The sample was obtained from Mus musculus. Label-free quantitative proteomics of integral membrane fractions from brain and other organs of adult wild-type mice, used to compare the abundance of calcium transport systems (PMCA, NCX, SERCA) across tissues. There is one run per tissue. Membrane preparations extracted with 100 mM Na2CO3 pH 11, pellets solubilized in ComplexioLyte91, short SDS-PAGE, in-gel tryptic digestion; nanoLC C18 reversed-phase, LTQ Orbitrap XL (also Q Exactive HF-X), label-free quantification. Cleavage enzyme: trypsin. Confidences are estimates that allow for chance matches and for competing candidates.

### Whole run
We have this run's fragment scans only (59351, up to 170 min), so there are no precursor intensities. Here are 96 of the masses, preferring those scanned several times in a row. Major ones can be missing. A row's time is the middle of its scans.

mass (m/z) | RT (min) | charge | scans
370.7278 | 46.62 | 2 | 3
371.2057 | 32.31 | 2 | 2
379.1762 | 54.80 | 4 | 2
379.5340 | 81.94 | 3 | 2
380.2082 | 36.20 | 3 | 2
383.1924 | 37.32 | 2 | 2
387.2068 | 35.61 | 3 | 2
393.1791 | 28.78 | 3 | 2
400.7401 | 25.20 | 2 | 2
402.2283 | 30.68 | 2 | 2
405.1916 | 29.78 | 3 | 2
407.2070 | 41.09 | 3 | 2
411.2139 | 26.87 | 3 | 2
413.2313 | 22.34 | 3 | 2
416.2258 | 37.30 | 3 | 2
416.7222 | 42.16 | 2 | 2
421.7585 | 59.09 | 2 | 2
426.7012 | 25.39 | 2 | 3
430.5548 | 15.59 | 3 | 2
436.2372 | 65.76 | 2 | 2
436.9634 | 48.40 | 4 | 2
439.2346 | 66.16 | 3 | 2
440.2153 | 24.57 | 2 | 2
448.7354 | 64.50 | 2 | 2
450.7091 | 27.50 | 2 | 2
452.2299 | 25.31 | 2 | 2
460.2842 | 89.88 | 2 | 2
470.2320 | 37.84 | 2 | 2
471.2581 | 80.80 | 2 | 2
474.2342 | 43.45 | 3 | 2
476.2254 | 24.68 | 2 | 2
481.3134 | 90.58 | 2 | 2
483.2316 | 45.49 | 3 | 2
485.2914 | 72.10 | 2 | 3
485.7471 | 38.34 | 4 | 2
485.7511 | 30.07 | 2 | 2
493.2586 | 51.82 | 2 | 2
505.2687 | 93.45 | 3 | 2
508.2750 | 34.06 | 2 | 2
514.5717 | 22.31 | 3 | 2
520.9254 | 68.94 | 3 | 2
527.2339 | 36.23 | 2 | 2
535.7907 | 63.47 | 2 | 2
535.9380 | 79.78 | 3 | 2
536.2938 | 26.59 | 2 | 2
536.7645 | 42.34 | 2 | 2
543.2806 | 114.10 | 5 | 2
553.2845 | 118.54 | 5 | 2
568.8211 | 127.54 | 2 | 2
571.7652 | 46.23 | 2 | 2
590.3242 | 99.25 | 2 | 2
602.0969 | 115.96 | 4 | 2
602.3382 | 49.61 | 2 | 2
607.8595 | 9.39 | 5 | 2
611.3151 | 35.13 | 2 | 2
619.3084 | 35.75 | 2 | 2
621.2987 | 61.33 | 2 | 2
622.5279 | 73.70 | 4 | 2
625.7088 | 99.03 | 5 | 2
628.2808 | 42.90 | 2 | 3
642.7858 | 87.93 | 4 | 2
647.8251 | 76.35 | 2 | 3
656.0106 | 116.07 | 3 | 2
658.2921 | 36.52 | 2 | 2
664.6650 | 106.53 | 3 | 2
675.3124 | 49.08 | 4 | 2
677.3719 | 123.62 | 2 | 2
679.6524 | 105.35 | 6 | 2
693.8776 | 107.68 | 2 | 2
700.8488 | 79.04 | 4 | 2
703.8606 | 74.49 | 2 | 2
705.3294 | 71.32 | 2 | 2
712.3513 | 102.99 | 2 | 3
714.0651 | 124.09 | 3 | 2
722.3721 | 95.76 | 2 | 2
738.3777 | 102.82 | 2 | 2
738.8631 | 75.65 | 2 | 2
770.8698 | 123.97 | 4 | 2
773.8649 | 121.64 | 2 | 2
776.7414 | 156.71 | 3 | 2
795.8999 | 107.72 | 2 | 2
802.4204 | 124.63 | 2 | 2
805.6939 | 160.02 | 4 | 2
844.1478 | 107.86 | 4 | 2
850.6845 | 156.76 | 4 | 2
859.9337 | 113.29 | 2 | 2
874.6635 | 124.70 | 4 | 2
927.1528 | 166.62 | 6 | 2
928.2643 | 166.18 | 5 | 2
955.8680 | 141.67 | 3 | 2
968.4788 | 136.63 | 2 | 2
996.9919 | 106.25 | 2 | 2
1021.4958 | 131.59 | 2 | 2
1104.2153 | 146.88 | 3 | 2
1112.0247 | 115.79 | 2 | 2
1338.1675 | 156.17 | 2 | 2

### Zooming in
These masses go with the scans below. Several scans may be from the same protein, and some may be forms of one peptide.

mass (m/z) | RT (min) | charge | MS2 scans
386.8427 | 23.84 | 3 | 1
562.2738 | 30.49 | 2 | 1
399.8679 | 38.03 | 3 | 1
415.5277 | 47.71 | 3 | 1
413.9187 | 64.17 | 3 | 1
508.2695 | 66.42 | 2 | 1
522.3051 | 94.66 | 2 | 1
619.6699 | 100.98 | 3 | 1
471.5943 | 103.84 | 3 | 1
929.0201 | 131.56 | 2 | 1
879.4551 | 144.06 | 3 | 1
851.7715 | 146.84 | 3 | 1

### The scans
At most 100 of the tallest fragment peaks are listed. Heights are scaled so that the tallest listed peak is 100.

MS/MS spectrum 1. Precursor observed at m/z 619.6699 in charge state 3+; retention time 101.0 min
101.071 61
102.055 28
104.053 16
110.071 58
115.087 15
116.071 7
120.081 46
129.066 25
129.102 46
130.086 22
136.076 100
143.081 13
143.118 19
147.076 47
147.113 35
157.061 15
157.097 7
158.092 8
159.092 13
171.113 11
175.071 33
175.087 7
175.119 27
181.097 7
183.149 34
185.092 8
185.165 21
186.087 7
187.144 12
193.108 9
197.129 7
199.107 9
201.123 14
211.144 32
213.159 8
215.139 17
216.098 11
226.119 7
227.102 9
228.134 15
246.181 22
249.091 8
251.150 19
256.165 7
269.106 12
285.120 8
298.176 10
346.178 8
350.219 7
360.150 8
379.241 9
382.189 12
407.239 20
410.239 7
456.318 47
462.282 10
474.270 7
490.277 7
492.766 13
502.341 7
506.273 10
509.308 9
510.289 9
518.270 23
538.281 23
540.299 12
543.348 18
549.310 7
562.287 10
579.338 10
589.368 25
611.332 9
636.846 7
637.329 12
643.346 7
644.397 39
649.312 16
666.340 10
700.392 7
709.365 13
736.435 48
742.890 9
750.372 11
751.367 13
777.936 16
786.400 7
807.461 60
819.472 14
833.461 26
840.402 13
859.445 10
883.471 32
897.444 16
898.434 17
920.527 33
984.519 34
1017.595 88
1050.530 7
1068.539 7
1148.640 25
Labelled peaks:
m/z 147.11: y1 +K
m/z 246.18: y2 +V
m/z 456.32: y4 +PI
m/z 543.35: y5 +S
m/z 644.40: y6 +T
m/z 807.46: y7 +Y
m/z 1017.60: y9 +PL
m/z 509.31: y9(2+)
m/z 1148.64: y10 +M
m/z 643.35: y11(2+) +H
m/z 777.94: y14(2+) +GVL
m/z 175.07: b2 +SS
m/z 360.15: b4 +QG
m/z 709.37: b7 +VLH
m/z 840.40: b8 +M
m/z 1050.53: b10 +PL
m/z 129.10: y1-H2O
m/z 130.09: y1-NH3
m/z 833.46: y15-NH3(2+)
m/z 157.06: b2-H2O
m/z 285.12: b3-H2O
m/z 346.18: b7-H2O(2+)
m/z 649.31: b12-NH3(2+)
m/z 147.08: a2
m/z 157.10: internal GV
m/z 158.09: internal QG-CO
m/z 183.15: internal PL-CO
m/z 185.09: internal SP
m/z 185.17: internal VL-CO
m/z 186.09: internal QG
m/z 211.14: internal PL
m/z 213.16: internal VL
m/z 216.10: internal SQ
m/z 251.15: internal LH
m/z 269.11: internal HM
m/z 298.18: internal SPI
m/z 350.22: internal VLH
m/z 382.19: internal LHM
m/z 407.24: internal GVLH
m/z 562.29: internal PLYTS
m/z 101.07: immonium Q
m/z 104.05: immonium M
m/z 110.07: immonium H
m/z 136.08: immonium Y
Candidates:
- SSQGVLHMPLYTSPIVK, probability 99%
Protein: Hormone-sensitive lipase (Lipe, P54310)

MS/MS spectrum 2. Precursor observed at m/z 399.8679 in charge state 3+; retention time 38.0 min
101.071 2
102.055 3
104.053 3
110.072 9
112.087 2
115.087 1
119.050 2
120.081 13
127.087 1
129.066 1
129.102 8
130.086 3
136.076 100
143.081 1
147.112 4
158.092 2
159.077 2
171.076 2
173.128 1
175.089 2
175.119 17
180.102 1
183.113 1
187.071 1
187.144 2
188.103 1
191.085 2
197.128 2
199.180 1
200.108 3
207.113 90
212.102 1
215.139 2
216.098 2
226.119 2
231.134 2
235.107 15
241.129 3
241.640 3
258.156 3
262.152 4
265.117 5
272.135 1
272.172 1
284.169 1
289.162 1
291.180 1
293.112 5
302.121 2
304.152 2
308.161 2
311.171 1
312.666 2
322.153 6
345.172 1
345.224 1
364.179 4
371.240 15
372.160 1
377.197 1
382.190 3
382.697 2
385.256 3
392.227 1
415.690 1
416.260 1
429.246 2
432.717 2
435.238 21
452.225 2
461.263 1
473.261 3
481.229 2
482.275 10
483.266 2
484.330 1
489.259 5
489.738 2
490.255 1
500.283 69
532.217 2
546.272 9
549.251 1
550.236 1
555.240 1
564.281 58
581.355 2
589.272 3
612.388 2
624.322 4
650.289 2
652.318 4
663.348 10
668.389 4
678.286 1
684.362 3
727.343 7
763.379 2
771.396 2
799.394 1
Labelled peaks:
m/z 175.12: y1 +R
m/z 262.15: y2 +S
m/z 200.11: y3(2+) +H
m/z 546.27: y4 +F
m/z 489.26: b4
m/z 652.32: b5 +Y
m/z 799.39: b6 +F
m/z 158.09: y1-NH3
m/z 382.19: y3-NH3
m/z 461.26: a4
m/z 624.32: a5
m/z 771.40: a6
m/z 101.07: immonium Q
m/z 110.07: immonium H
m/z 112.09: immonium R-NH3
m/z 120.08: immonium F
m/z 136.08: immonium Y
Candidates:
- FRGQYFHSR, probability 98%
Protein: Dimethylaniline monooxygenase [N-oxide-forming] 2 (Fmo2, Q8K2I3)

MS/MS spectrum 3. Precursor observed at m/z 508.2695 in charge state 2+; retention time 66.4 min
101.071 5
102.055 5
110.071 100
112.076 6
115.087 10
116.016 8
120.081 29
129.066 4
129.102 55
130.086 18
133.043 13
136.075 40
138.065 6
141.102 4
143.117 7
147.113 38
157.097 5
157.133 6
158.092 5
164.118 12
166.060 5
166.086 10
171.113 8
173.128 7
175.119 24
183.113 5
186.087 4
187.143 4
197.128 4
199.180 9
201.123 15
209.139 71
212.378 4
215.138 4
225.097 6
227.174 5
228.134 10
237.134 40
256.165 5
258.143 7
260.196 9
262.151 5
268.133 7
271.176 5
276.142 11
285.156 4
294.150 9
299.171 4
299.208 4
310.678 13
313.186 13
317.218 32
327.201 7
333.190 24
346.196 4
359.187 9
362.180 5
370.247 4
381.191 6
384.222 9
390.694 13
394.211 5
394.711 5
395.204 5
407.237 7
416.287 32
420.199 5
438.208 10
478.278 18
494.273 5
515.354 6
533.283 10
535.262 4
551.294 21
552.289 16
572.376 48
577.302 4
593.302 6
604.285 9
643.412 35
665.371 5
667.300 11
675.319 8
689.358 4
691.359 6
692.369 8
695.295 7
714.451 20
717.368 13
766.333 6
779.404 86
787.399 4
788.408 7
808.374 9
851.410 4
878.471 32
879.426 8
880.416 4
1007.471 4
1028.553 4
Labelled peaks:
m/z 175.12: y1 +R
m/z 478.28: y4 +VFG
m/z 593.30: y5 +D
m/z 692.37: y6 +V
m/z 779.40: y7 +S
m/z 878.47: y8 +V
m/z 237.13: b2 +HV
m/z 158.09: y1-NH3
m/z 362.18: y3-NH3
m/z 209.14: a2
m/z 110.07: immonium H
m/z 120.08: immonium F
Candidates:
- HVSVDVFGR, probability 99%
Protein: Alpha-(1,3)-fucosyltransferase 4 (Fut4, Q11127)
Likely co-fragmented peptide: IGVHSGPC[Carbamidomethyl]AAGVVGIK [z=3] - y1 147.11, b2 171.11, y2 260.20, y3 317.22, b4 407.24, y4 416.29, b5 494.27, y5 515.35, b6 551.29, y6 572.38, y7 643.41, y8 714.45, b8 808.37, b11 1007.47, y11 1028.55

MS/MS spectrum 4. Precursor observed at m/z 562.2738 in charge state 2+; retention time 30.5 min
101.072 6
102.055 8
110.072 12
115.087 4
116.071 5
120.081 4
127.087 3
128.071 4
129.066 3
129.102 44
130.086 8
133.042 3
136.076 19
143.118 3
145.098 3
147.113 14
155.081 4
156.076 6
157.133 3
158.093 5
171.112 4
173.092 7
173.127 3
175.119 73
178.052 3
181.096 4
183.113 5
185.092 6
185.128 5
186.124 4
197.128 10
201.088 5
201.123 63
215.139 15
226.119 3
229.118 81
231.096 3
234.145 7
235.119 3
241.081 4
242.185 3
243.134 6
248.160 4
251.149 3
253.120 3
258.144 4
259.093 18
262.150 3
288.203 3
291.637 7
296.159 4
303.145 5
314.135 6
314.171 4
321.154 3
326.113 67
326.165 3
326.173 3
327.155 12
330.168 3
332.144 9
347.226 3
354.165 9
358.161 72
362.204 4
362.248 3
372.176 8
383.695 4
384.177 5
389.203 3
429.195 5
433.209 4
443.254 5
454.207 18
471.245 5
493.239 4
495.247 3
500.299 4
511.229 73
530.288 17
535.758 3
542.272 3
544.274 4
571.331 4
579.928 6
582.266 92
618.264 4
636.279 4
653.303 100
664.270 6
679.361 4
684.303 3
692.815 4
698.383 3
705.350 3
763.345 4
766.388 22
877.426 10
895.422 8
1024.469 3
Labelled peaks:
m/z 175.12: y1 +R
m/z 326.11: y2 +C[Trioxidation]
m/z 454.21: y3 +K
m/z 511.23: y4 +G
m/z 582.27: y5 +A
m/z 291.64: y5(2+)
m/z 653.30: y6 +A
m/z 327.16: y6(2+)
m/z 766.39: y7 +I
m/z 383.70: y7(2+)
m/z 895.42: y8 +E
m/z 1024.47: y9 +E
m/z 229.12: b2 +VE
m/z 358.16: b3 +E
m/z 471.25: b4 +I
m/z 158.09: y1-NH3
m/z 636.28: y6-NH3
m/z 877.43: y8-H2O
m/z 201.12: a2
m/z 330.17: a3
m/z 101.07: internal AG-CO
m/z 129.07: internal AG
m/z 157.13: internal IA-CO
m/z 185.13: internal IA
m/z 186.12: internal GK
m/z 215.14: internal EI-CO
m/z 231.10: internal EE-CO
m/z 241.08: internal EE-H2O
m/z 243.13: internal EI
m/z 259.09: internal EE
m/z 296.16: internal EIA-H2O
m/z 314.17: internal EIA
m/z 354.17: internal EEI-H2O
m/z 372.18: internal EEI
m/z 102.06: immonium E
Candidates:
- VEEIAAGKC[Trioxidation]R, probability 90%
Protein: Large ribosomal subunit protein eL20 (Rpl18a, P62717)

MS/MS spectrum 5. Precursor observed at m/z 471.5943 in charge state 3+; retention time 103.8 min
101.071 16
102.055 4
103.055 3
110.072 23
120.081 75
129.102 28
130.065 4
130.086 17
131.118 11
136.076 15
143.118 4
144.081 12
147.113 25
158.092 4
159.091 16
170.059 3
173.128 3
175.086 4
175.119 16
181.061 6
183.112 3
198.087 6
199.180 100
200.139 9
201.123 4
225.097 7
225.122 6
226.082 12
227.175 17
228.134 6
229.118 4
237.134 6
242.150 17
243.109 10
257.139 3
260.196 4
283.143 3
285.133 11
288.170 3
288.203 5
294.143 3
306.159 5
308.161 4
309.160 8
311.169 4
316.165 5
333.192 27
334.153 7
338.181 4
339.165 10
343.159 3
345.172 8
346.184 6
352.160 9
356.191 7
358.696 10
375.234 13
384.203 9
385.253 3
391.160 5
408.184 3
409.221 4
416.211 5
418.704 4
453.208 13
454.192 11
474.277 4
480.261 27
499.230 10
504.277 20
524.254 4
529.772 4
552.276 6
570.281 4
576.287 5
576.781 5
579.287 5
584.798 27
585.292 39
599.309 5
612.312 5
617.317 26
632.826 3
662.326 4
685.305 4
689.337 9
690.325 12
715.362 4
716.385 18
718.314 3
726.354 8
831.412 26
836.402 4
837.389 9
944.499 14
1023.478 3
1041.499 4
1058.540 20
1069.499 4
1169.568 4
Labelled peaks:
m/z 147.11: y1 +K
m/z 333.19: y2 +W
m/z 480.26: y3 +F
m/z 617.32: y4 +H
m/z 309.16: y4(2+)
m/z 716.39: y5 +V
m/z 358.70: y5(2+)
m/z 831.41: y6 +D
m/z 416.21: y6(2+)
m/z 944.50: y7 +L
m/z 1058.54: y8 +N
m/z 529.77: y8(2+)
m/z 227.18: b2 +II
m/z 129.10: y1-H2O
m/z 130.09: y1-NH3
m/z 316.17: y2-NH3
m/z 599.31: y4-H2O
m/z 1169.57: y9-NH3
m/z 584.80: y9-H2O(2+)
m/z 585.29: y9-NH3(2+)
m/z 199.18: a2
m/z 200.14: internal NL-CO
m/z 201.12: internal LD-CO
m/z 228.13: internal NL
m/z 229.12: internal LD
m/z 237.13: internal VH
m/z 242.15: internal IQ
m/z 243.11: internal QN
m/z 257.14: internal HF-CO
m/z 285.13: internal HF
m/z 306.16: internal FW-CO
m/z 334.15: internal FW
m/z 343.16: internal NLD
m/z 352.16: internal DVH
m/z 356.19: internal IQN
m/z 384.20: internal VHF
m/z 499.23: internal DVHF
m/z 570.28: internal VHFW
m/z 101.07: immonium Q
m/z 110.07: immonium H
m/z 120.08: immonium F
m/z 159.09: immonium W
Candidates:
- IIQNLDVHFWK, probability 99%
Protein: Hormone-sensitive lipase (Lipe, P54310)

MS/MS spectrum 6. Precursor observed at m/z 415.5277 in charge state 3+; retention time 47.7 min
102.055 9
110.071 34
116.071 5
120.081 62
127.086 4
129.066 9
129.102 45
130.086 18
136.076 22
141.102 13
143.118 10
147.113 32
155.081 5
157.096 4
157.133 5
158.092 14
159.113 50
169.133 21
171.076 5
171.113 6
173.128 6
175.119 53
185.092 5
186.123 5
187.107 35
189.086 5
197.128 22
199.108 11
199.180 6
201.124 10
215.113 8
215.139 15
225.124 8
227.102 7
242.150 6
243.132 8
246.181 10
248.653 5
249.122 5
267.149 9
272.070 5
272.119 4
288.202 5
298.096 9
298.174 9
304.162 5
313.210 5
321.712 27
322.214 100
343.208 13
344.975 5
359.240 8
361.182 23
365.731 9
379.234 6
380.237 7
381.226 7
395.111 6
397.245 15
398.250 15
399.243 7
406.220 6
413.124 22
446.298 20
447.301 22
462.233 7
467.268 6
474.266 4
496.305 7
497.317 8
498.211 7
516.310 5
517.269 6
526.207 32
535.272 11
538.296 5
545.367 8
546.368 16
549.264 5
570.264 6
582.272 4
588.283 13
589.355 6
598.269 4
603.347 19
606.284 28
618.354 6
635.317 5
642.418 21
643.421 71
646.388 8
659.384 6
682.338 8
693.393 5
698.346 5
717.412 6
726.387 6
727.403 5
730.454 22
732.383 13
Labelled peaks:
m/z 175.12: y1 +R
m/z 304.16: y2 +E
m/z 361.18: y3 +G
m/z 462.23: y4 +T
m/z 549.26: y5 +S
m/z 606.28: y6 +G
m/z 298.10: b2 +HC[Carbamidomethyl]
m/z 413.12: b3 +D
m/z 526.21: b4 +L
m/z 158.09: y1-NH3
m/z 395.11: b3-H2O
m/z 498.21: a4
m/z 102.06: immonium E
m/z 110.07: immonium H
Candidates:
- HC[Carbamidomethyl]DLLGSTGER, probability 99%
Protein: Hormone-sensitive lipase (Lipe, P54310)

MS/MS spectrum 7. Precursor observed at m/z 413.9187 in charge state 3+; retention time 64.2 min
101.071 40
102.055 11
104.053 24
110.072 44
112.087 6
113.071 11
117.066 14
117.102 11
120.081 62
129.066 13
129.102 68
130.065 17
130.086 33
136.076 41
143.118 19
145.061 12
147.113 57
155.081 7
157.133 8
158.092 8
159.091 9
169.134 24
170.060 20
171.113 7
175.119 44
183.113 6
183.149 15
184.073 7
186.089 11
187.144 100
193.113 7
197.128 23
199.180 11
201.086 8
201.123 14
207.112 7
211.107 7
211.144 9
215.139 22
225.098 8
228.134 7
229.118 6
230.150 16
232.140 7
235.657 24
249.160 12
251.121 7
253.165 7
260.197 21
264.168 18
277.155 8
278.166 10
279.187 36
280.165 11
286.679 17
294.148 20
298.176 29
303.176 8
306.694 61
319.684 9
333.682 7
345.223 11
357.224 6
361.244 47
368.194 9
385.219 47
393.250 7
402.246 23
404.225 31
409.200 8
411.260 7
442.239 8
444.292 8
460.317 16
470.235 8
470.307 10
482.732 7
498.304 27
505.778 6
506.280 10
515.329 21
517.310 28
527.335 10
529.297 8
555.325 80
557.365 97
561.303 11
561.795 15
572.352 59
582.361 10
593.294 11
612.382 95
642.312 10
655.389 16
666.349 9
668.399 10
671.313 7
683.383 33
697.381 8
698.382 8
Labelled peaks:
m/z 147.11: y1 +K
m/z 260.20: y2 +L
m/z 361.24: y3 +T
m/z 460.32: y4 +V
m/z 557.37: y5 +P
m/z 279.19: y5(2+)
m/z 385.22: b3 +LRD
m/z 193.11: b3(2+)
m/z 498.30: b4 +L
m/z 555.33: b5 +G
m/z 278.17: b5(2+)
m/z 683.38: b6 +Q
m/z 129.10: y1-H2O
m/z 130.09: y1-NH3
m/z 668.40: y6-NH3
m/z 253.17: b2-NH3
m/z 368.19: b3-NH3
m/z 333.68: b6-NH3(2+)
m/z 357.22: a3
m/z 470.31: a4
m/z 655.39: a6
m/z 280.17: internal PVT-H2O
m/z 298.18: internal PVT
m/z 411.26: internal PVTL
m/z 442.24: internal RDLG
m/z 101.07: immonium Q
m/z 112.09: immonium R-NH3
Candidates:
- LRDLGQPVTLK, probability 99%
Protein: Hormone-sensitive lipase (Lipe, P54310)

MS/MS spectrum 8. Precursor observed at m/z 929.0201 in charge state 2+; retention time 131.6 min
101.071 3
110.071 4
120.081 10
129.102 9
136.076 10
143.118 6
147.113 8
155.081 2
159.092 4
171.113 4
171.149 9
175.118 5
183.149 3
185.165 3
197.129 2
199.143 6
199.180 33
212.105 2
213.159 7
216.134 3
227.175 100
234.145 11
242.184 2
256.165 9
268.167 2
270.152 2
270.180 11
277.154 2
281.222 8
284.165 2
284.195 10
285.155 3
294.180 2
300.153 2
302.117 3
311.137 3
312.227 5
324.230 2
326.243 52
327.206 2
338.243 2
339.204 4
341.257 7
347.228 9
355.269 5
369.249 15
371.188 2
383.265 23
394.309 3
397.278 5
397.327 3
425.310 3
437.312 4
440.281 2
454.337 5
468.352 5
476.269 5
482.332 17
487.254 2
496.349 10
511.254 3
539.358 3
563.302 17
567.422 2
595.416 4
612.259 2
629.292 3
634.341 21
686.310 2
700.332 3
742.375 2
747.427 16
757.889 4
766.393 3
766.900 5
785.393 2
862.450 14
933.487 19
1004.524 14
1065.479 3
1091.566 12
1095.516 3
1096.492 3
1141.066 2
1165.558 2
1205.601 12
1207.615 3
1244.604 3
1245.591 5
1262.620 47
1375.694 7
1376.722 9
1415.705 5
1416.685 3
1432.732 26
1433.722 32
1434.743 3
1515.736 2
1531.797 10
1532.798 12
Labelled peaks:
m/z 147.11: y1 +K
m/z 234.15: y2 +S
m/z 347.23: y3 +L
m/z 476.27: y4 +E
m/z 563.30: y5 +S
m/z 634.34: y6 +A
m/z 747.43: y7 +I
m/z 862.45: y8 +D
m/z 933.49: y9 +A
m/z 1004.52: y10 +A
m/z 1091.57: y11 +S
m/z 1205.60: y12 +N
m/z 1262.62: y13 +G
m/z 1375.69: y14 +I
m/z 1432.73: y15 +G
m/z 1531.80: y16 +V
m/z 766.39: y16(2+)
m/z 227.18: b2 +IL
m/z 326.24: b3 +V
m/z 425.31: b4 +V
m/z 482.33: b5 +G
m/z 595.42: b6 +I
m/z 129.10: y1-H2O
m/z 216.13: y2-H2O
m/z 1244.60: y13-H2O
m/z 1245.59: y13-NH3
m/z 1415.71: y15-NH3
m/z 757.89: y16-NH3(2+)
m/z 199.18: a2
m/z 454.34: a5
m/z 567.42: a6
m/z 143.12: internal GI-CO
m/z 171.11: internal GI
m/z 171.15: internal VV-CO
m/z 185.17: internal LV-CO
m/z 199.14: internal VV
m/z 213.16: internal LV
m/z 256.17: internal VVG
m/z 270.18: internal VGI
m/z 285.16: internal IGN
m/z 300.15: internal ADI
m/z 312.23: internal LVV
m/z 369.25: internal LVVG
m/z 766.90: y16(2+) iso1
m/z 1532.80: y16 iso1
Candidates:
- ILVVGIGNSAADIASELSK, probability 99%
Protein: Dimethylaniline monooxygenase [N-oxide-forming] 2 (Fmo2, Q8K2I3)

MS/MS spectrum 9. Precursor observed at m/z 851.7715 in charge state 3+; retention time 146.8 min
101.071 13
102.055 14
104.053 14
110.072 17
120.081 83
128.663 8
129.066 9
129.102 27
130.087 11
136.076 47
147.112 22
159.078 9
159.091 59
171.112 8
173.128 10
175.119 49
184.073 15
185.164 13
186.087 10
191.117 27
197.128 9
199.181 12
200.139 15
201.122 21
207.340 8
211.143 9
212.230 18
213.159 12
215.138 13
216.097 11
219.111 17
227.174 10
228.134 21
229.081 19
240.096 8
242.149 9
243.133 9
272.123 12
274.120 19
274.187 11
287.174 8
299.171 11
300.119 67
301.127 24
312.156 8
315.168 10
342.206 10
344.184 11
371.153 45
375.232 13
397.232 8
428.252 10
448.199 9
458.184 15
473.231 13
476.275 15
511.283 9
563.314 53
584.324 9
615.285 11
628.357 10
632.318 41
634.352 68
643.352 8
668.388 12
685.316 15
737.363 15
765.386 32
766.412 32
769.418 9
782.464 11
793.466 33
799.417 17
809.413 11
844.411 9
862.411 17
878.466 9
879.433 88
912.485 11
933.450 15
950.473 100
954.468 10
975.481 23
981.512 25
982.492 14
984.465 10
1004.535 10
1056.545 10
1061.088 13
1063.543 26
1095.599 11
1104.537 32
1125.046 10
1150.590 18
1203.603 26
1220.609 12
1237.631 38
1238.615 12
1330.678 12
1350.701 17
Labelled peaks:
m/z 175.12: y1 +R
m/z 274.19: y2 +V
m/z 375.23: y3 +T
m/z 563.31: y5 +ST
m/z 634.35: y6 +A
m/z 765.39: y7 +M
m/z 879.43: y8 +N
m/z 950.47: y9 +A
m/z 1063.54: y10 +L
m/z 1150.59: y11 +S
m/z 1237.63: y12 +S
m/z 1350.70: y13 +L
m/z 219.11: b2 +AF
m/z 632.32: b5 +WNI
m/z 862.41: b7 +TE
m/z 975.48: b8 +I
m/z 1104.54: b9 +E
m/z 1203.60: b10 +V
m/z 933.45: y9-NH3
m/z 615.29: b5-NH3
m/z 191.12: a2
m/z 173.13: internal LS-CO
m/z 185.16: internal VL-CO
m/z 186.09: internal AN
m/z 197.13: internal IT-H2O
m/z 200.14: internal NI-CO
m/z 201.12: internal LS
m/z 213.16: internal VL
m/z 215.14: internal IT
m/z 228.13: internal NI
m/z 243.13: internal EI
m/z 299.17: internal LAN
m/z 301.13: internal WN
m/z 344.18: internal ITE
m/z 448.20: internal FWN
m/z 102.06: immonium E
m/z 104.05: immonium M
m/z 120.08: immonium F
m/z 159.09: immonium W
Candidates:
- AFWNITEIEVLSSLANMASTTVR, probability 99%
Protein: Hormone-sensitive lipase (Lipe, P54310)

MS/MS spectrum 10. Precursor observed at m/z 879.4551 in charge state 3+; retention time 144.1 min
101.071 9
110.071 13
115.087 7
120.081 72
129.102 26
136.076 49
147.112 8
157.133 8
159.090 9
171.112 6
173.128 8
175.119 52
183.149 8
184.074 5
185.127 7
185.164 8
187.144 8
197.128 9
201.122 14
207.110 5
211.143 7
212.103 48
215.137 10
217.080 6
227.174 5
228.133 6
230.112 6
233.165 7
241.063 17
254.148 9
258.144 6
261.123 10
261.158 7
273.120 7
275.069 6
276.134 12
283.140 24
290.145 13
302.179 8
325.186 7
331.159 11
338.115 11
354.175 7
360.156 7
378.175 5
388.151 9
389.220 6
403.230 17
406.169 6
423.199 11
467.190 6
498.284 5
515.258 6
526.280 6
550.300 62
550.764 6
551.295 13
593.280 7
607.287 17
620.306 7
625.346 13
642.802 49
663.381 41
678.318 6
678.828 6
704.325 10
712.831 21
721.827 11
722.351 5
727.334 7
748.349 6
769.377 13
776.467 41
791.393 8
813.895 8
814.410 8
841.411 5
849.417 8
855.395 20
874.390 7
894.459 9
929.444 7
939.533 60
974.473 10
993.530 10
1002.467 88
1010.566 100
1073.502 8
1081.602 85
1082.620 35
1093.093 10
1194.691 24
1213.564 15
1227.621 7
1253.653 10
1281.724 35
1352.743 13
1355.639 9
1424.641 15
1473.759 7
Labelled peaks:
m/z 175.12: y1 +R
m/z 290.15: y2 +D
m/z 403.23: y3 +L
m/z 550.30: y4 +F
m/z 663.38: y5 +L
m/z 776.47: y6 +L
m/z 939.53: y7 +Y
m/z 1010.57: y8 +A
m/z 1081.60: y9 +A
m/z 1194.69: y10 +L
m/z 1281.72: y11 +S
m/z 1352.74: y12 +A
m/z 276.13: b3 +GAF
m/z 389.22: b4 +I
m/z 526.28: b5 +H
m/z 625.35: b6 +V
m/z 855.40: b8 +DD
m/z 1002.47: b9 +F
m/z 1213.56: b11 +PN
m/z 607.29: b11(2+)
m/z 642.80: b12(2+) +A
m/z 1355.64: b13 +A
m/z 678.32: b13(2+)
m/z 721.83: b14(2+) +S
m/z 813.90: b16(2+) +LA
m/z 849.42: b17(2+) +A
m/z 273.12: y2-NH3
m/z 993.53: y8-NH3
m/z 722.35: b7-H2O
m/z 1424.64: b14-H2O
m/z 712.83: b14-H2O(2+)
m/z 769.38: b15-H2O(2+)
m/z 101.07: a2
m/z 498.28: a5
m/z 974.47: a9
m/z 157.13: internal LA-CO
m/z 173.13: internal SL-CO
m/z 185.13: internal LA
m/z 201.12: internal SL
m/z 212.10: internal PN
m/z 227.17: internal LL
m/z 230.11: internal AAS
m/z 233.17: internal FI-CO
m/z 261.16: internal FI
m/z 283.14: internal PNA
m/z 354.18: internal PNAA
m/z 360.16: internal DFP
m/z 467.19: internal HVDD
m/z 110.07: immonium H
m/z 120.08: immonium F
m/z 136.08: immonium Y
Candidates:
- GAFIHVDDFPNAASLAAYLLFLDR, probability 99%
Protein: Alpha-(1,3)-fucosyltransferase 4 (Fut4, Q11127)

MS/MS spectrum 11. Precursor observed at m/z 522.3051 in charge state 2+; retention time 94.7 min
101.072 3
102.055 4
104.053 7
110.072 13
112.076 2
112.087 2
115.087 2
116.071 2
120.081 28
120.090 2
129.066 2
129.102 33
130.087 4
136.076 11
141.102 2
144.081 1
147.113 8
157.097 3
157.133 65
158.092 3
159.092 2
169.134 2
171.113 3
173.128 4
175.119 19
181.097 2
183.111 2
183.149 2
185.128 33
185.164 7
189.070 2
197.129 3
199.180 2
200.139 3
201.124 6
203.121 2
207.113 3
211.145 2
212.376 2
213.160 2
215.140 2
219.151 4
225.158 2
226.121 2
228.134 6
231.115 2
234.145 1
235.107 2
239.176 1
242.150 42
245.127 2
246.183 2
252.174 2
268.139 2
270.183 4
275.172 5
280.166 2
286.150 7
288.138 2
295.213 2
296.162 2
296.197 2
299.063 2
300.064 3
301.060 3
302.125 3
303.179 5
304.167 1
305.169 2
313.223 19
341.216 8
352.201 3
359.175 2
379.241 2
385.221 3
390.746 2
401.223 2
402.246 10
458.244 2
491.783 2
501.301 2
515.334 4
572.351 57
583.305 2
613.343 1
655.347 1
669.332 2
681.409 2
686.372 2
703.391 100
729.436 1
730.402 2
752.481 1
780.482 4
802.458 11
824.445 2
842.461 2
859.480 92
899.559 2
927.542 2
Labelled peaks:
m/z 175.12: y1 +R
m/z 303.18: y2 +Q
m/z 402.25: y3 +V
m/z 515.33: y4 +L
m/z 572.35: y5 +G
m/z 703.39: y6 +M
m/z 352.20: y6(2+)
m/z 802.46: y7 +V
m/z 859.48: y8 +G
m/z 185.13: b2 +AL
m/z 242.15: b3 +G
m/z 341.22: b4 +V
m/z 158.09: y1-NH3
m/z 286.15: y2-NH3
m/z 385.22: y3-NH3
m/z 686.37: y6-NH3
m/z 842.46: y8-NH3
m/z 157.13: a2
m/z 313.22: a4
m/z 129.10: internal GV-CO
m/z 157.10: internal GV
m/z 171.11: internal LG
m/z 185.16: internal LV-CO
m/z 189.07: internal MG
m/z 200.14: internal VQ-CO
m/z 203.12: internal VM-CO
m/z 213.16: internal LV
m/z 228.13: internal VQ
m/z 231.12: internal VM
m/z 270.18: internal LGV
m/z 288.14: internal GVM
m/z 401.22: internal LGVM
m/z 101.07: immonium Q
m/z 104.05: immonium M
m/z 112.09: immonium R-NH3
Candidates:
- ALGVMGLVQR, probability 99%
Protein: Hormone-sensitive lipase (Lipe, P54310)

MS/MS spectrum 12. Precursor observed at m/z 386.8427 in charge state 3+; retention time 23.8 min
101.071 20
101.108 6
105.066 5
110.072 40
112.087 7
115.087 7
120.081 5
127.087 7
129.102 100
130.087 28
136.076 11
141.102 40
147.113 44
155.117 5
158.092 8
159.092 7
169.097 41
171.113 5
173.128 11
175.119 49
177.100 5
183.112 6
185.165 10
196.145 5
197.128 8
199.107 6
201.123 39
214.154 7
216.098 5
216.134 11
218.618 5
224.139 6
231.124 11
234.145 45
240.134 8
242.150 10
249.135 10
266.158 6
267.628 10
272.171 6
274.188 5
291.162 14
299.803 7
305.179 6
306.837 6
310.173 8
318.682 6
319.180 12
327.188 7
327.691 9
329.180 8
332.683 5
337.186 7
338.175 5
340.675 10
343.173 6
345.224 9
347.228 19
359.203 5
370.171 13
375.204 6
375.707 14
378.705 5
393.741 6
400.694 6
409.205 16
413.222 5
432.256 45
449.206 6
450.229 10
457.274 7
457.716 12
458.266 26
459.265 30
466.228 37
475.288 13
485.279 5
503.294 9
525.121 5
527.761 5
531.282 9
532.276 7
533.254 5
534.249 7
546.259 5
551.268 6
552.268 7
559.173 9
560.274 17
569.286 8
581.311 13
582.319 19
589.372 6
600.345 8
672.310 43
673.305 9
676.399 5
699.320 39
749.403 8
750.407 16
Labelled peaks:
m/z 175.12: y1 +R
m/z 345.22: y3 +GI
m/z 432.26: y4 +S
m/z 503.29: y5 +A
m/z 600.35: y6 +P
m/z 559.17: b4
m/z 158.09: y1-NH3
m/z 485.28: y5-H2O
m/z 110.07: immonium H
m/z 112.09: immonium R-NH3
Candidates:
- NM[Oxidation]HC[Carbamidomethyl]PASGIR, probability 90%
Protein: SPRY domain-containing protein 7 (Spryd7, Q3TFQ1)

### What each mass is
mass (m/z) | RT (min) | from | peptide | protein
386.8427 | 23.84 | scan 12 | NM[Oxidation]HC[Carbamidomethyl]PASGIR | Spryd7
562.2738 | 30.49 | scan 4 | VEEIAAGKC[Trioxidation]R | Rpl18a
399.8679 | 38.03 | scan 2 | FRGQYFHSR | Fmo2
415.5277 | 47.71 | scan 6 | HC[Carbamidomethyl]DLLGSTGER | Lipe
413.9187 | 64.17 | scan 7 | LRDLGQPVTLK | Lipe
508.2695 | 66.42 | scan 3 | HVSVDVFGR | Fut4
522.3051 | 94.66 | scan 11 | ALGVMGLVQR | Lipe
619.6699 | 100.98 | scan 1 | SSQGVLHMPLYTSPIVK | Lipe
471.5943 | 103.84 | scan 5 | IIQNLDVHFWK | Lipe
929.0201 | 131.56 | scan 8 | ILVVGIGNSAADIASELSK | Fmo2
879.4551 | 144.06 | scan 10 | GAFIHVDDFPNAASLAAYLLFLDR | Fut4
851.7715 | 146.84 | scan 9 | AFWNITEIEVLSSLANMASTTVR | Lipe

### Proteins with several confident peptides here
- Scans 1, 5, 6, 7, 9 and 11: 6 peptides of Hormone-sensitive lipase (Lipe, P54310). These scans cover residues 229-262, 406-416, 500-509, 650-666 and 707-717 of its 759 residues.
- Scans 2 and 8: 2 peptides of Dimethylaniline monooxygenase [N-oxide-forming] 2 (Fmo2, Q8K2I3). These scans cover residues 166-174 and 187-205 of its 535 residues.
- Scans 3 and 10: 2 peptides of Alpha-(1,3)-fucosyltransferase 4 (Fut4, Q11127). These scans cover residues 283-291 and 357-380 of its 433 residues.